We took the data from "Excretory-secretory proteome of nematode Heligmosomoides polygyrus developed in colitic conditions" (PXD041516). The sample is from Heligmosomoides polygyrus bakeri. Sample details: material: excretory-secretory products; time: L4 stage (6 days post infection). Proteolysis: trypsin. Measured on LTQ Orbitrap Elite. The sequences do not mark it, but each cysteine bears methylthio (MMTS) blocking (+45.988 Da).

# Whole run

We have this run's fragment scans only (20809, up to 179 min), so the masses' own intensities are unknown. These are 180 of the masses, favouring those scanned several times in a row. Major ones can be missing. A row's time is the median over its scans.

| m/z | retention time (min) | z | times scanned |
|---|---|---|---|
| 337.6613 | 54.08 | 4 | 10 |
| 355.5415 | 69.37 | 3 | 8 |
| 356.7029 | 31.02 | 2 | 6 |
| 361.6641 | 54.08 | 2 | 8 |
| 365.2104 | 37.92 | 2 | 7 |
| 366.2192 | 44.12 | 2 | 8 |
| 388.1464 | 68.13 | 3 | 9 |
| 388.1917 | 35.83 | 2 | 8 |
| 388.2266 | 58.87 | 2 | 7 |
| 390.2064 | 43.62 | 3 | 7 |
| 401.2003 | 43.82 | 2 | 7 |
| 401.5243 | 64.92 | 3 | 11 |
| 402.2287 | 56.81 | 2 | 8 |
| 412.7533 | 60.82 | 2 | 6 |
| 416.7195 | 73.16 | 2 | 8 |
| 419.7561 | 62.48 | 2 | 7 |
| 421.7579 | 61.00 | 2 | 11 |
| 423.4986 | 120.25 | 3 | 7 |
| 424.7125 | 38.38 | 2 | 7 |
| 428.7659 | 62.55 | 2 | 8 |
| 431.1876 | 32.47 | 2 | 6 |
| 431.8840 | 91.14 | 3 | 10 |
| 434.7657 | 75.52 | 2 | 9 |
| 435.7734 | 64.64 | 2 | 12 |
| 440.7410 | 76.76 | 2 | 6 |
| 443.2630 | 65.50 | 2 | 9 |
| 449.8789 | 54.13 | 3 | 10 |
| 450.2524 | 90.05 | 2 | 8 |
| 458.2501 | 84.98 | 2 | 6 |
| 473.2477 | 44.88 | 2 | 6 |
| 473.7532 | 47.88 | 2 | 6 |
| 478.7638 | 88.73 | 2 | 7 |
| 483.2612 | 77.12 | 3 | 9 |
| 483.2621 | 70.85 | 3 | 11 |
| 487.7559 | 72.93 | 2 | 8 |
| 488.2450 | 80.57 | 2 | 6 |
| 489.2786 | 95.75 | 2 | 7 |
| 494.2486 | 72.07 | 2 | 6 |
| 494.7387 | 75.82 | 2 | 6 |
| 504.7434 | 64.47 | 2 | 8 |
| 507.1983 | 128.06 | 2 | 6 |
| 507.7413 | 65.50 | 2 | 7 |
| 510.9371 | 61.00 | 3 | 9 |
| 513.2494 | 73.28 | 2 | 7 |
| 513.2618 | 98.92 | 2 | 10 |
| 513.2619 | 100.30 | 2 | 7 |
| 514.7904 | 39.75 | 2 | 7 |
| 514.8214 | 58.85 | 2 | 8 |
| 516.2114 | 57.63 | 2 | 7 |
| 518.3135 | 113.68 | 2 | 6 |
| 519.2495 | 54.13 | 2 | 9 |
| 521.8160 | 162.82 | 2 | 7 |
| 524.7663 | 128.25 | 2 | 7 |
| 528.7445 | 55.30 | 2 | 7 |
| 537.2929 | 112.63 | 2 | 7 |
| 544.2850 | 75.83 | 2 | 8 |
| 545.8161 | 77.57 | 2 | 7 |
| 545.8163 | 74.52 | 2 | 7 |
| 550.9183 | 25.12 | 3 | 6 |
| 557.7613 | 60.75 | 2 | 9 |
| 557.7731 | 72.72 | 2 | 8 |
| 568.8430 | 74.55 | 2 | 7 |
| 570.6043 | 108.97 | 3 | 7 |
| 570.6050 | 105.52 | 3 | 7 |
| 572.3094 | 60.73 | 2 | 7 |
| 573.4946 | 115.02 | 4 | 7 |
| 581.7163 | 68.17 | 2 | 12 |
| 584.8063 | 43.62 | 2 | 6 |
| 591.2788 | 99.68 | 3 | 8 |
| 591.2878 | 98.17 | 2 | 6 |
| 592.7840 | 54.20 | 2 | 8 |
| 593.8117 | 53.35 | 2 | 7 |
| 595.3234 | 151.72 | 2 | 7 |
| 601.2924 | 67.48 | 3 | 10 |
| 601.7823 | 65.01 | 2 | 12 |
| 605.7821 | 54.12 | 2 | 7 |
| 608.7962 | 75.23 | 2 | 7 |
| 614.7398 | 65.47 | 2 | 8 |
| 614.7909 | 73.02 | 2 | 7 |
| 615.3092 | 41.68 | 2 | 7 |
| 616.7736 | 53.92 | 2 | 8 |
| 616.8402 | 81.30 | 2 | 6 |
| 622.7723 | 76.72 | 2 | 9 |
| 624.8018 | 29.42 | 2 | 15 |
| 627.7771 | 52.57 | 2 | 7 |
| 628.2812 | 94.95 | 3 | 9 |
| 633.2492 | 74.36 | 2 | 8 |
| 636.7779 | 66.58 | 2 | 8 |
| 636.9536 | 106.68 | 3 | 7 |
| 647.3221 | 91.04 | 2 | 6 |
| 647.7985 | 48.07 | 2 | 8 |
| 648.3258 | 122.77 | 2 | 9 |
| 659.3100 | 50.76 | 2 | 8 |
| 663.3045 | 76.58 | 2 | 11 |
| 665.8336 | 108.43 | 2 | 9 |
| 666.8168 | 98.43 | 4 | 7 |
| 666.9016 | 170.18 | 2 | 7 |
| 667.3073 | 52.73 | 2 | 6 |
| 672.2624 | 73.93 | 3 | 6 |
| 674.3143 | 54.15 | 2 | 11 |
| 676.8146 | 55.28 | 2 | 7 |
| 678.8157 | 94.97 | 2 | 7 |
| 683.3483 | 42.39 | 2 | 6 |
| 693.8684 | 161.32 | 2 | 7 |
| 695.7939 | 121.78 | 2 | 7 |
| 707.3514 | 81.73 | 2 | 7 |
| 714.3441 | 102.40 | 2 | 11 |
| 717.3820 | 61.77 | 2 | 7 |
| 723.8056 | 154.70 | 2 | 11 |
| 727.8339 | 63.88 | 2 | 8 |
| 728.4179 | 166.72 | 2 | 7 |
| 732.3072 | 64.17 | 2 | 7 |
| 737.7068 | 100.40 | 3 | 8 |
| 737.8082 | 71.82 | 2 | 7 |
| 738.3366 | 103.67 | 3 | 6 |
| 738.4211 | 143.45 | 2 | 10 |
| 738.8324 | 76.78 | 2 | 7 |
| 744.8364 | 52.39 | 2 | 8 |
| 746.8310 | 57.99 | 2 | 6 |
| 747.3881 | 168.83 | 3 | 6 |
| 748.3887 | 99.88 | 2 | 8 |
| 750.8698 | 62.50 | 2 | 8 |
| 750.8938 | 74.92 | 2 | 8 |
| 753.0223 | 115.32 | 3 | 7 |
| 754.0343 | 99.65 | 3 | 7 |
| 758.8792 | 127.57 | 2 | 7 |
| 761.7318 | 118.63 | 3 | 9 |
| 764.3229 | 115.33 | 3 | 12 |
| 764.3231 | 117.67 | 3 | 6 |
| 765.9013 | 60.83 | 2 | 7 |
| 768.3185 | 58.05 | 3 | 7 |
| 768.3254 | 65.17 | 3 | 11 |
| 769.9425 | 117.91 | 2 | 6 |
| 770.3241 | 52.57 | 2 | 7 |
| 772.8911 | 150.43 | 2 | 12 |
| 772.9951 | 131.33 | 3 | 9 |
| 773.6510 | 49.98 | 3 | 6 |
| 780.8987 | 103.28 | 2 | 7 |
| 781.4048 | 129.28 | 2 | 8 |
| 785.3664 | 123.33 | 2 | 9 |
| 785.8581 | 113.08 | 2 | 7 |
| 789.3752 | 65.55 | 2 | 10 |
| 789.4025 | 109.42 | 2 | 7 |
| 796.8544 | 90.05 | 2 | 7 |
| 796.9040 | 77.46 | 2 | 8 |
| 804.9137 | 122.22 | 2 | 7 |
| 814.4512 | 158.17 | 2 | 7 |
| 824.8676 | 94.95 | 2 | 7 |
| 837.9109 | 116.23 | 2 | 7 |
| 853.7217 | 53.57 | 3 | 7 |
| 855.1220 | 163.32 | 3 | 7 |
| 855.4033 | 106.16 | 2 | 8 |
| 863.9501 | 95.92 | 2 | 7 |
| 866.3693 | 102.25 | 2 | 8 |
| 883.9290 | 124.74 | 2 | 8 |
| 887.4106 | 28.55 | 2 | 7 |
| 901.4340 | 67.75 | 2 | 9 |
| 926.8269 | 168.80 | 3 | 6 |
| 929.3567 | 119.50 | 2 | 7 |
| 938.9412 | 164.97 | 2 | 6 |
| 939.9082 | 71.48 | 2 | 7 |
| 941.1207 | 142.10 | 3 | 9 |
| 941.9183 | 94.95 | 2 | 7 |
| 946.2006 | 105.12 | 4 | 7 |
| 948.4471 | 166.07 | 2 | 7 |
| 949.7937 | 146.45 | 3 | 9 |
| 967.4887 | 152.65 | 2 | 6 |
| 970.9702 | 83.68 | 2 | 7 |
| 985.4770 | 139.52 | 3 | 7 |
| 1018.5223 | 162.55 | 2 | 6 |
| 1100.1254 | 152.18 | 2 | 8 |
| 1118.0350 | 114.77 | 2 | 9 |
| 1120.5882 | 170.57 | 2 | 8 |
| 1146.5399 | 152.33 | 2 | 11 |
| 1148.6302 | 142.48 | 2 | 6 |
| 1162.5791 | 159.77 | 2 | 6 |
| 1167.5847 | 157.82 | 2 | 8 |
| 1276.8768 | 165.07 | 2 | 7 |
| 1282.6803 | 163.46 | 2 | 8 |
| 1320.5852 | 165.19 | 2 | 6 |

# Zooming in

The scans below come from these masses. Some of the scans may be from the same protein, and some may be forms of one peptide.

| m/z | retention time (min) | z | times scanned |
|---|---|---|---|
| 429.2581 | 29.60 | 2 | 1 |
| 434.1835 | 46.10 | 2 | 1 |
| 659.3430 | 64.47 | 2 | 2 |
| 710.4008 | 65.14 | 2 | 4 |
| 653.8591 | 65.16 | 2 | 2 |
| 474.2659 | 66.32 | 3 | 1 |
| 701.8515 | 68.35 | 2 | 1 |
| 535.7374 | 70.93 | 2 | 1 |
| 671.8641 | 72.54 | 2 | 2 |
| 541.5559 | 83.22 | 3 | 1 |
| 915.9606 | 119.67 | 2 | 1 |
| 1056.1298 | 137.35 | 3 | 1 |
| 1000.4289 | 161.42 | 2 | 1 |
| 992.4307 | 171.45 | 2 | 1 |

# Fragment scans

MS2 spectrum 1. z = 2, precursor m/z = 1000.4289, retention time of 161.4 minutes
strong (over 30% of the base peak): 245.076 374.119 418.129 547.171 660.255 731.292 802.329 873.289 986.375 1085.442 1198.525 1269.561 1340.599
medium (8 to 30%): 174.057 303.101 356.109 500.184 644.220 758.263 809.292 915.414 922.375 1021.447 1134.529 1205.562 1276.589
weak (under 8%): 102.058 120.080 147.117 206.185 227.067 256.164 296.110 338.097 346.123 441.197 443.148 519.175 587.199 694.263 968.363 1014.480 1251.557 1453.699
Peak annotations: 296.11: y2 +CK, 443.15: y3 +M[Oxidation], 587.20: y5 +SG, 644.22: y6 +G, 758.26: y7 +N, 873.29: y8 +D, 986.38: y9 +I, 1085.44: y10 +V, 1198.53: y11 +L, 1269.56: y12 +A, 1340.60: y13 +A, 174.06: b1 +[Acetyl]-M, 303.10: b2 +E, 418.13: b3 +D, 547.17: b4 +E, 660.26: b5 +I, 731.29: b6 +A, 802.33: b7 +A, 915.41: b8 +L, 1014.48: b9 +V, 694.26: y7-CH4SO, 809.29: y8-CH4SO, 922.38: y9-CH4SO, 968.36: y9-H2O, 1021.45: y10-CH4SO, 1134.53: y11-CH4SO, 1205.56: y12-CH4SO, 1251.56: y12-H2O, 519.18: a4, 227.07: ED-H2O internal, 245.08: ED internal, 256.16: IAA internal, 356.11: EDE-H2O internal, 374.12: EDE internal
Putative IDs: {"[Acetyl]-MEDEIAALVIDNGSGM[Oxidation]CK": "very strong, 99%"}
Source protein: a variant or close relative of Actin (HPBE_LOCUS20066, A0A183GCY5)

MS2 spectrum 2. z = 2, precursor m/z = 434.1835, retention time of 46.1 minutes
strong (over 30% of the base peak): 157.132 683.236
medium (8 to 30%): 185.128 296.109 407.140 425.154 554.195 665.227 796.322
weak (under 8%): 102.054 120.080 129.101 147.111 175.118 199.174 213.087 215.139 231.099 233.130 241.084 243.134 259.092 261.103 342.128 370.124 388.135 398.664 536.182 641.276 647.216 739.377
Peak annotations: 147.11: y1 +K, 296.11: y2 +C, 425.15: y3 +E, 554.20: y4 +E, 683.24: y5 +E, 342.13: y5++, 796.32: y6 +L, 398.66: y6++, 185.13: b2 +AL, 129.10: y1-H2O, 407.14: y3-H2O, 536.18: y4-H2O, 665.23: y5-H2O, 157.13: a2, 215.14: LE-CO internal, 231.10: EE-CO internal, 241.08: EE-H2O internal, 243.13: LE internal, 259.09: EE internal, 370.12: EEE-H2O internal, 388.14: EEE internal, 102.05: imm E
Putative IDs: {"ALEEECK": "very strong, 99%"}
Source protein: Inhibitor_I29 domain-containing protein (HPBE_LOCUS19175, A0A183GAU8)

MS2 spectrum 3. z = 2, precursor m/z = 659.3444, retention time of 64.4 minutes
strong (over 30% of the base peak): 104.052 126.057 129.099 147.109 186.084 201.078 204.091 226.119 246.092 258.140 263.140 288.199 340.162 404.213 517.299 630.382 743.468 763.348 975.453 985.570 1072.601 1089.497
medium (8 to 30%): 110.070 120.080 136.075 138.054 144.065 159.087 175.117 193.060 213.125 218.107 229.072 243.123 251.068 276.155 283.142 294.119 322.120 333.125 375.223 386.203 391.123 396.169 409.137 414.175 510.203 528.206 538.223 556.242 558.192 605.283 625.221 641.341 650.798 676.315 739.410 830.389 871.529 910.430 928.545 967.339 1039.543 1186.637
Peak annotations: 276.16: y2 +Q[Deamidated]K, 404.21: y3 +Q, 517.30: y4 +L, 630.38: y5 +I, 743.47: y6 +I, 871.53: y7 +Q, 928.55: y8 +G, 985.57: y9 +G, 1072.60: y10 +S, 1186.64: y11 +N, 246.09: b2 +MN, 333.13: b3 +S, 386.20: y3-H2O, 558.19: b6-NH3, 104.05: imm M
Putative IDs: {"MNSGGQIILQQ[Deamidated]K": "strong, 95%"}
Source protein: CVNH domain-containing protein (HPBE_LOCUS6989, A0A3P7X8M9)

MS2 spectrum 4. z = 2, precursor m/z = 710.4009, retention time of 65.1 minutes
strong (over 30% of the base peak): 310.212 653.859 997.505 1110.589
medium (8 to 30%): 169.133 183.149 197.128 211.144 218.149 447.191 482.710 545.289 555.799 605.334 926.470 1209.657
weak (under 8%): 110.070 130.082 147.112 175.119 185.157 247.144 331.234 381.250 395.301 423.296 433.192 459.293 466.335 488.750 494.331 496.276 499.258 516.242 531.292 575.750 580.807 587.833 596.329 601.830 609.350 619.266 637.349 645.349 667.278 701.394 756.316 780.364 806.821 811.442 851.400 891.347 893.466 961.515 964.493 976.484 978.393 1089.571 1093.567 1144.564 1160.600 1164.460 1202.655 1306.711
Peak annotations: 147.11: y1 +K, 218.15: y2 +A, 331.23: y3 +I, 459.29: y4 +Q, 811.44: y7 +TNH, 926.47: y8 +D, 997.51: y9 +A, 499.26: y9++, 1110.59: y10 +L, 555.80: y10++, 1209.66: y11 +V, 605.33: y11++, 1306.71: y12 +P, 653.86: y12++, 211.14: b2 +IP, 310.21: b3 +V, 423.30: b4 +L, 494.33: b5 +A, 961.52: b9, 1089.57: b10 +Q, 545.29: b10++, 1202.66: b11 +I, 601.83: b11++, 637.35: b12++ +A, 1093.57: y10-NH3, 596.33: y11-H2O++, 645.35: y12-NH3++, 183.15: a2, 395.30: a4, 466.34: a5, 701.39: precursor-H2O++, 169.13: PV-CO internal, 197.13: PV internal, 381.25: PVLA internal, 496.28: PVLAD internal, 110.07: imm H
Putative IDs: {"IPVLADTNHQIAK": "very strong, 99%"}
Source protein: thioredoxin-dependent peroxiredoxin (HPBE_LOCUS24496, A0A183GP77)
Likely also present: REEPEDHAWSMEDPEDR (3+, m/z 709.96): 175.12: y1, 516.24: y4, 756.32: b6, 891.35: y7, 1164.46: y9

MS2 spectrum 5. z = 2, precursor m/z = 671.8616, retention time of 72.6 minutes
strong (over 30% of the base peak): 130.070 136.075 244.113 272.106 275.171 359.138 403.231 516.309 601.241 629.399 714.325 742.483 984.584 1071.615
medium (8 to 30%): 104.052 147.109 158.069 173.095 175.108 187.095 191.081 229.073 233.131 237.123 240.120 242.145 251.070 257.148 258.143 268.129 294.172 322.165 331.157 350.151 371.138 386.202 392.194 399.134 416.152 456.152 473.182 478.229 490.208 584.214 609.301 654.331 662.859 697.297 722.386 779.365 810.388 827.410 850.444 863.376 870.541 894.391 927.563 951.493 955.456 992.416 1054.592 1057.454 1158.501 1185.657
Peak annotations: 275.17: y2 +QK, 403.23: y3 +Q, 516.31: y4 +L, 629.40: y5 +I, 742.48: y6 +I, 870.54: y7 +Q, 927.56: y8 +G, 984.58: y9 +G, 1071.62: y10 +S, 1185.66: y11 +N, 272.11: b2 +[Delta:H(2)C(2)]-MN, 359.14: b3 +S, 473.18: b5 +GG, 601.24: b6 +Q, 714.33: b7 +I, 827.41: b8 +I, 258.14: y2-NH3, 386.20: y3-NH3, 1054.59: y10-NH3, 399.13: b4-NH3, 456.15: b5-NH3, 584.21: b6-NH3, 697.30: b7-NH3, 810.39: b8-NH3, 130.07: a1, 244.11: a2, 662.86: precursor-H2O++, 104.05: imm M
Putative IDs: {"[Delta:H(2)C(2)]-MNSGGQIILQQK": "moderate, 80%"}
Source protein: CVNH domain-containing protein (HPBE_LOCUS6989, A0A3P7X8M9), if the peptide is right

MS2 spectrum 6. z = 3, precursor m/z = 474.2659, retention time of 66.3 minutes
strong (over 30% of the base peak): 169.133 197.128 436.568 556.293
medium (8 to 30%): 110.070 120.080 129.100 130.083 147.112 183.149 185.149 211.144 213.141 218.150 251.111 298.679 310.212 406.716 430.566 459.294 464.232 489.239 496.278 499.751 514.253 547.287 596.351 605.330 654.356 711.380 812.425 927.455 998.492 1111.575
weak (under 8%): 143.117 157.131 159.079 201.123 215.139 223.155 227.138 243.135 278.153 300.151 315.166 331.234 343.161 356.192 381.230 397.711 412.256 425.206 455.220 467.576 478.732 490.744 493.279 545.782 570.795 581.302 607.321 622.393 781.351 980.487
Compared with scan 4, this peptide measures about 0.99 Da heavier. Shared peaks include scan 4's b2, b3, y1, y2, y3 and y4. Shifted by that mass, divided by the ion's charge: that scan's b10++ to 545.78, y7 to 812.43, y8 to 927.46, y9 to 998.49, y9++ to 499.75.
Peak annotations: 147.11: y1 +K, 218.15: y2 +A, 331.23: y3 +I, 459.29: y4 +Q, 596.35: y5 +H, 298.68: y5++, 711.38: y6 +N[Deamidated], 356.19: y6++, 812.43: y7 +T, 406.72: y7++, 927.46: y8 +D, 464.23: y8++, 998.49: y9 +A, 499.75: y9++, 1111.58: y10 +L, 556.29: y10++, 654.36: y12++ +PV, 436.57: y12+++, 211.14: b2 +IP, 310.21: b3 +V, 545.78: b10++, 201.12: y2-NH3, 397.71: y7-H2O++, 455.22: y8-H2O++, 980.49: y9-H2O, 490.74: y9-H2O++, 547.29: y10-H2O++, 183.15: a2, 169.13: PV-CO internal, 197.13: PV internal, 496.28: PVLAD internal, 110.07: imm H
Putative IDs: {"IPVLADTN[Deamidated]HQIAK": "very strong, 99%"}
Source protein: thioredoxin-dependent peroxiredoxin (HPBE_LOCUS24496, A0A183GP77)

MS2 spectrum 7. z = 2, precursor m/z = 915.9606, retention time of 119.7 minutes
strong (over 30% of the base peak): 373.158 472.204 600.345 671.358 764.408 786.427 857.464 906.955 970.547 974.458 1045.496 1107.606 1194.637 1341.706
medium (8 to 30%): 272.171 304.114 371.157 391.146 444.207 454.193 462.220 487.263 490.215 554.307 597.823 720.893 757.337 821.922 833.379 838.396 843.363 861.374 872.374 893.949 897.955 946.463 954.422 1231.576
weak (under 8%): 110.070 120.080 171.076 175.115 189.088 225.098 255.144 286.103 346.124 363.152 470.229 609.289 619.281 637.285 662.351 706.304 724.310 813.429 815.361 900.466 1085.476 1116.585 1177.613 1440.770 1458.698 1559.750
Peak annotations: 272.17: y2 +PR, 487.26: y4 +NT, 600.35: y5 +I, 786.43: y6 +W, 857.46: y7 +A, 970.55: y8 +L, 1107.61: y9 +H, 554.31: y9++, 1194.64: y10 +S, 597.82: y10++, 1341.71: y11 +F, 671.36: y11++, 1440.77: y12 +V, 720.89: y12++, 764.41: y13++ +S, 821.92: y14++ +D, 189.09: b2 +ST, 304.11: b3 +D, 391.15: b4 +S, 490.22: b5 +V, 637.29: b6 +F, 724.31: b7 +S, 861.37: b8 +H, 974.46: b9 +L, 1045.50: b10 +A, 1231.58: b11 +W, 1458.70: b13 +IN, 1559.75: b14 +T, 255.14: y2-NH3, 1177.61: y10-NH3, 662.35: y11-H2O++, 171.08: b2-H2O, 286.10: b3-H2O, 472.20: b5-H2O, 706.30: b7-H2O, 843.36: b8-H2O, 363.15: a4, 462.22: a5, 609.29: a6, 833.38: a8, 946.46: a9, 906.96: precursor-H2O++, 225.10: SH internal, 110.07: imm H, 120.08: imm F
Putative IDs: {"STDSVFSHLAWINTPR": "very strong, 99%"}
Source protein: thioredoxin-dependent peroxiredoxin (HPBE_LOCUS24496, A0A183GP77)

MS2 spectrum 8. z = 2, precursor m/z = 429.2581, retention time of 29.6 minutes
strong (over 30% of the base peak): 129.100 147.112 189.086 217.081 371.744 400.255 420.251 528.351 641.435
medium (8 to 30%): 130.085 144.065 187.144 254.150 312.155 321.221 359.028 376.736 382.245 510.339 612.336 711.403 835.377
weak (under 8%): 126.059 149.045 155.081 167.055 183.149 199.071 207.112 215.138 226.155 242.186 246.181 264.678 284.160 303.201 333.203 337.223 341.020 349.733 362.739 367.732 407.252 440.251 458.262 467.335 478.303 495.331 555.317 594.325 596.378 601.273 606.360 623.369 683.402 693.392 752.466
Peak annotations: 147.11: y1 +K, 246.18: y2 +V, 303.20: y3 +G, 400.26: y4 +P, 528.35: y5 +K, 264.68: y5++, 641.44: y6 +I, 321.22: y6++, 371.74: y7++ +T, 217.08: b2 +DT, 458.26: b4 +IK, 555.32: b5 +P, 612.34: b6 +G, 711.40: b7 +V, 130.09: y1-NH3, 382.25: y4-H2O, 362.74: y7-H2O++, 199.07: b2-H2O, 312.16: b3-H2O, 440.25: b4-H2O, 594.33: b6-H2O, 693.39: b7-H2O, 189.09: a2, 420.25: precursor-H2O++, 155.08: PG internal, 187.14: TI-CO internal, 215.14: TI internal, 226.16: KP internal, 242.19: IK internal, 254.15: PGV internal
Putative IDs: {"DTIKPGVK": "very strong, 99%"}
Source protein: thioredoxin-dependent peroxiredoxin (HPBE_LOCUS24496, A0A183GP77)

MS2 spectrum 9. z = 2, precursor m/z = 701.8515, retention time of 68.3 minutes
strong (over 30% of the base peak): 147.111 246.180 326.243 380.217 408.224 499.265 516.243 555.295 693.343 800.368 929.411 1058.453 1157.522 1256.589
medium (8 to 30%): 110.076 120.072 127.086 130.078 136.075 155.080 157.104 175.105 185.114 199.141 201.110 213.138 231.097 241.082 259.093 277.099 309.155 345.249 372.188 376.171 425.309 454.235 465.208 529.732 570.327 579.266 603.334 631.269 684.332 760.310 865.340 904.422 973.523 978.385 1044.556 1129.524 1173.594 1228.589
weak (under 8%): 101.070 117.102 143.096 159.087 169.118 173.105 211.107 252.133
Peak annotations: 147.11: y1 +K, 246.18: y2 +V, 345.25: y3 +V, 603.33: y5 +EE, 499.27: b4, 800.37: b6 +WD, 929.41: b7 +E, 465.21: b7++, 1058.45: b8 +E, 529.73: b8++, 1157.52: b9 +V, 579.27: b9++, 1256.59: b10 +V, 1228.59: y10-H2O, 1129.52: a9, 693.34: precursor-NH3++, 231.10: EE-CO internal, 241.08: EE-H2O internal, 259.09: EE internal, 101.07: imm Q
Putative IDs: {"RQVDWDEEVVK": "very strong, 99%"}
Source protein: Inhibitor_I29 domain-containing protein (HPBE_LOCUS19175, A0A183GAU8)

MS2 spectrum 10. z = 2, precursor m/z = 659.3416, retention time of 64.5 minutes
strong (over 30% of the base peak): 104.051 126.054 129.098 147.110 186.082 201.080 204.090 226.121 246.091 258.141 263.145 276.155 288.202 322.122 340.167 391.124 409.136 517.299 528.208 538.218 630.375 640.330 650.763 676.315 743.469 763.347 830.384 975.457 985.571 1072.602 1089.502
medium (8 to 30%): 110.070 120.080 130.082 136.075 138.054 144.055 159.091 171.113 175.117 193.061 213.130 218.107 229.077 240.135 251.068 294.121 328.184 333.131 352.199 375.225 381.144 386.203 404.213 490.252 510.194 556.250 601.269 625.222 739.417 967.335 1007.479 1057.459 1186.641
The same precursor as scan 3 and at about the same time. Recurring here: that scan's y2, y3, y4, y5, y6, y9, y10 and y11.
Peak annotations: 147.11: y1 +K, 276.16: y2 +Q[Deamidated], 404.21: y3 +Q, 517.30: y4 +L, 630.38: y5 +I, 743.47: y6 +I, 985.57: y9 +GGQ, 1072.60: y10 +S, 1186.64: y11 +N, 246.09: b2 +MN, 386.20: y3-H2O, 104.05: imm M
Putative IDs: {"MNSGGQIILQQ[Deamidated]K": "strong, 85%", "MNSGGQIILQ[Deamidated]QK": "very weak, 5%"}
The peaks do not settle the modification site.
Source protein: CVNH domain-containing protein (HPBE_LOCUS6989, A0A3P7X8M9)

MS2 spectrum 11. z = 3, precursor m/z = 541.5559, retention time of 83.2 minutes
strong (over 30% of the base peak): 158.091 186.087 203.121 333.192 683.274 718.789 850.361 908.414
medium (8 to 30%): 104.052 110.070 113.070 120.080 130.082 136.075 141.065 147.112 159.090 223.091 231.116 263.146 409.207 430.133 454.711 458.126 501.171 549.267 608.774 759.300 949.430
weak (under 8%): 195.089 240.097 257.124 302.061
Peak annotations: 147.11: y1 +K, 333.19: y2 +W, 549.27: y4 +SE, 908.41: y7 +PFD, 454.71: y7++, 608.77: y10++ +NGH, 683.27: y11++ +C, 718.79: y12++ +A, 186.09: b2 +NA, 257.12: b3 +A, 240.10: b3-NH3, 158.09: a2, 195.09: GH internal, 458.13: CNGH internal, 110.07: imm H, 120.08: imm F, 159.09: imm W
Putative IDs: {"NAACNGHPFDSEWK as its M+1 isotope": "very strong, 99%"}
Source protein: CVNH domain-containing protein (HPBE_LOCUS6989, A0A3P7X8M9)

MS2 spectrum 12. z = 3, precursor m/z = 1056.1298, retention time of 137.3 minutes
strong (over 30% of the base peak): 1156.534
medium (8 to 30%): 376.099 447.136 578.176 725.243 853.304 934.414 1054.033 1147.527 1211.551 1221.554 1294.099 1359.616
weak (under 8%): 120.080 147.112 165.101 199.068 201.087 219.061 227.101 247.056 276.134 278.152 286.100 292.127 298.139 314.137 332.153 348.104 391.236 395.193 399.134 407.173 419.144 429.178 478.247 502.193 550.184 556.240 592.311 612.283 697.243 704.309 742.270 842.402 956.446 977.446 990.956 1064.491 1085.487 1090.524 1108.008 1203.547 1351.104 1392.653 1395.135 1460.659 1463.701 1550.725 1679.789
Peak annotations: 147.11: y1 +K, 278.15: y2 +M, 391.24: y3 +I, 592.31: y5 +NS, 842.40: y7 +SY, 956.45: y8 +N, 1085.49: y9 +E, 1392.65: y12 +GIH, 1463.70: y13 +A, 1550.73: y14 +S, 934.41: y17++ +GME, 990.96: y18++ +L, 1064.49: y19++ +F, 1108.01: y20++ +S, 1156.53: y21++ +P, 1294.10: y23++ +FQ, 1359.62: y24++ +M, 1395.14: y25++ +A, 247.06: b2 +CP, 376.10: b3 +E, 447.14: b4 +A, 578.18: b5 +M, 725.24: b6 +F, 853.30: b7 +Q, 1147.53: y21-H2O++, 1211.55: y22-H2O++, 1351.10: y24-NH3++, 219.06: a2, 348.10: a3, 419.14: a4, 550.18: a5, 697.24: a6, 201.09: EA internal, 227.10: PE internal, 276.13: FQ internal, 298.14: PEA internal, 407.17: MFQ internal, 429.18: PEAM internal, 704.31: PEAMFQ internal, 120.08: imm F
Putative IDs: {"CPEAMFQPSFLGMESAGIHENSYNSIMK as its M+2 isotope": "very strong, 99%"}
Source protein: a variant or close relative of Actin (HPBE_LOCUS20066, A0A183GCY5)

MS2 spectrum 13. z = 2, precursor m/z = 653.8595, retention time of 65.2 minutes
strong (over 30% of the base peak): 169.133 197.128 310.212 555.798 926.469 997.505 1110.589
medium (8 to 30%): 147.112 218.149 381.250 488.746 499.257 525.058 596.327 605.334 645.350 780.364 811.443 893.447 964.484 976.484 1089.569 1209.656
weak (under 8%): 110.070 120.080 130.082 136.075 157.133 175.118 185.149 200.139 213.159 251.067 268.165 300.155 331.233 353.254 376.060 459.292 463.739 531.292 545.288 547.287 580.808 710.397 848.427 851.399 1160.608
Relative to scan 4, this peptide measures about 113.08 Da lighter. Recurring here: that scan's y7, y8, y9, y9++, y10, y10++, y11 and y11++. Moved by the same mass: that scan's b3 to 197.13 (b2 here), b4 to 310.21 (b3 here), b5 to 381.25 (b4 here), b9 to 848.43 (b8 here), b10 to 976.48 (b9 here).
Peak annotations: 147.11: y1 +K, 218.15: y2 +A, 331.23: y3 +I, 459.29: y4 +Q, 710.40: y6 +NH, 811.44: y7 +T, 926.47: y8 +D, 463.74: y8++, 997.51: y9 +A, 499.26: y9++, 1110.59: y10 +L, 555.80: y10++, 1209.66: y11 +V, 605.33: y11++, 197.13: b2 +PV, 310.21: b3 +L, 381.25: b4 +A, 848.43: b8, 976.48: b9 +Q, 488.75: b9++, 1089.57: b10 +I, 545.29: b10++, 1160.61: b11 +A, 580.81: b11++, 200.14: y2-H2O, 547.29: y10-NH3++, 596.33: y11-H2O++, 169.13: a2, 353.25: a4, 645.35: precursor-NH3++, 213.16: VL internal, 300.16: LAD internal, 110.07: imm H
Putative IDs: {"PVLADTNHQIAK": "very strong, 99%"}
Source protein: thioredoxin-dependent peroxiredoxin (HPBE_LOCUS24496, A0A183GP77)

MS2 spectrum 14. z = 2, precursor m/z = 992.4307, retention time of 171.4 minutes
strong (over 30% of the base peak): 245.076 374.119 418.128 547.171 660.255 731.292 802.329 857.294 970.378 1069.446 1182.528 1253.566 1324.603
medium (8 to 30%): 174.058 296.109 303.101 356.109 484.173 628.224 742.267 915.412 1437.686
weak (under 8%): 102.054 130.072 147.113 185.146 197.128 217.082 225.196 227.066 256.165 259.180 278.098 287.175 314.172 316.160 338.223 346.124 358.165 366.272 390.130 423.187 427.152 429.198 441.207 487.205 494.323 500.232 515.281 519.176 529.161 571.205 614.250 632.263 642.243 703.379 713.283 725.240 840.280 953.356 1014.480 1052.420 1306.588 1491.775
Compared with scan 1, this peptide measures about 16.00 Da lighter. The peaks in common include scan 1's b3, b4, b5, b6, b7, b8, b9 and y2. Moved by the same mass: that scan's y3 to 427.15, y5 to 571.21, y6 to 628.22, y7 to 742.27, y8 to 857.29.
Peak annotations: 147.11: y1 +K, 296.11: y2 +C, 427.15: y3 +M, 484.17: y4 +G, 571.21: y5 +S, 628.22: y6 +G, 742.27: y7 +N, 857.29: y8 +D, 970.38: y9 +I, 1069.45: y10 +V, 1182.53: y11 +L, 1253.57: y12 +A, 1324.60: y13 +A, 1437.69: y14 +I, 174.06: b1 +[Acetyl]-M, 303.10: b2 +E, 418.13: b3 +D, 547.17: b4 +E, 660.26: b5 +I, 731.29: b6 +A, 802.33: b7 +A, 915.41: b8 +L, 1014.48: b9 +V, 278.10: y2-H2O, 725.24: y7-NH3, 953.36: y9-NH3, 1052.42: y10-NH3, 1306.59: y13-H2O, 529.16: b4-H2O, 642.24: b5-H2O, 713.28: b6-H2O, 390.13: a3, 519.18: a4, 632.26: a5, 217.08: ED-CO internal, 227.07: ED-H2O internal, 245.08: ED internal, 256.17: IAA internal, 314.17: EIA internal, 356.11: EDE-H2O internal, 374.12: EDE internal, 429.20: DEIA internal, 487.21: EDEI internal, 102.05: imm E
Putative IDs: {"[Acetyl]-MEDEIAALVIDNGSGMCK": "very strong, 99%"}
Source protein: a variant or close relative of Actin (HPBE_LOCUS20066, A0A183GCY5)

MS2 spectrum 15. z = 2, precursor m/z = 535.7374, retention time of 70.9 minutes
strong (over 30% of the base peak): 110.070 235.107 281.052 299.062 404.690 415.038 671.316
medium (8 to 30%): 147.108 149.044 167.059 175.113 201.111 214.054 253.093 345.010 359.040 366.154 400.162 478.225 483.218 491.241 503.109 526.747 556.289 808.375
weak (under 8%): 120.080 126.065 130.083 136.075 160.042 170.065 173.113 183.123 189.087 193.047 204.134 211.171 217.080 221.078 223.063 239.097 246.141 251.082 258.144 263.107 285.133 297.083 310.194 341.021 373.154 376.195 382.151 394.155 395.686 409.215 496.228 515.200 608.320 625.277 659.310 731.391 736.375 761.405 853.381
Peak annotations: 409.22: y3 +YAR, 556.29: y4 +F, 671.32: y5 +D, 808.38: y6 +H, 404.69: y6++, 478.23: y7++ +F, 400.16: b3 +DFH, 395.69: y6-H2O++, 382.15: b3-H2O, 235.11: a2, 110.07: imm H, 120.08: imm F, 136.08: imm Y
Putative IDs: {"DFHDFYAR": "very strong, 98%"}
Source protein: Inhibitor_I29 domain-containing protein (HPBE_LOCUS19175, A0A183GAU8)

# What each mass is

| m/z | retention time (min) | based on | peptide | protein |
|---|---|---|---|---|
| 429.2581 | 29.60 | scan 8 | DTIKPGVK | thioredoxin-dependent peroxiredoxin (A0A183GP77) |
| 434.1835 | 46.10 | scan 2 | ALEEECK | Inhibitor_I29 domain-containing protein (A0A183GAU8) |
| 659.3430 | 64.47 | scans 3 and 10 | MNSGGQIILQQ[Deamidated]K | CVNH domain-containing protein (A0A3P7X8M9) |
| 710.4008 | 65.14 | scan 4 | IPVLADTNHQIAK | thioredoxin-dependent peroxiredoxin (A0A183GP77) |
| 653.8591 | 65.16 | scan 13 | PVLADTNHQIAK | thioredoxin-dependent peroxiredoxin (A0A183GP77) |
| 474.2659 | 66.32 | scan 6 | IPVLADTN[Deamidated]HQIAK | thioredoxin-dependent peroxiredoxin (A0A183GP77) |
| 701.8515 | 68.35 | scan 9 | RQVDWDEEVVK | Inhibitor_I29 domain-containing protein (A0A183GAU8) |
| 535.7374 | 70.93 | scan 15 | DFHDFYAR | Inhibitor_I29 domain-containing protein (A0A183GAU8) |
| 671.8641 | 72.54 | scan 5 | [Delta:H(2)C(2)]-MNSGGQIILQQK (uncertain) | CVNH domain-containing protein (A0A3P7X8M9), if the peptide is right |
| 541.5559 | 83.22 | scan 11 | NAACNGHPFDSEWK as its M+1 isotope | CVNH domain-containing protein (A0A3P7X8M9) |
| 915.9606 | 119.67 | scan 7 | STDSVFSHLAWINTPR | thioredoxin-dependent peroxiredoxin (A0A183GP77) |
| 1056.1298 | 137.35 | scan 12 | CPEAMFQPSFLGMESAGIHENSYNSIMK as its M+2 isotope | a variant or close relative of Actin (A0A183GCY5) |
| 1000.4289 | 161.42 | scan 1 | [Acetyl]-MEDEIAALVIDNGSGM[Oxidation]CK | a variant or close relative of Actin (A0A183GCY5) |
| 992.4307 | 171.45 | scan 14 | [Acetyl]-MEDEIAALVIDNGSGMCK | a variant or close relative of Actin (A0A183GCY5) |

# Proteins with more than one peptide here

- Scans 1, 12 and 14: 2 peptides of Actin (HPBE_LOCUS20066, A0A183GCY5) or of its close relatives.
- Scans 2, 9 and 15: 3 peptides of Inhibitor_I29 domain-containing protein (HPBE_LOCUS19175, A0A183GAU8). These scans cover residues 35-59 of its 96 residues.
- Scans 3, 10 and 11: 2 peptides of CVNH domain-containing protein (HPBE_LOCUS6989, A0A3P7X8M9). These scans cover residues 78-89 and 93-106 of its 184 residues. Scan 5 may belong here too.
- Scans 4, 6, 7, 8 and 13: 4 peptides of thioredoxin-dependent peroxiredoxin (HPBE_LOCUS24496, A0A183GP77). These scans cover residues 74-89, 99-111 and 179-186 of its 196 residues.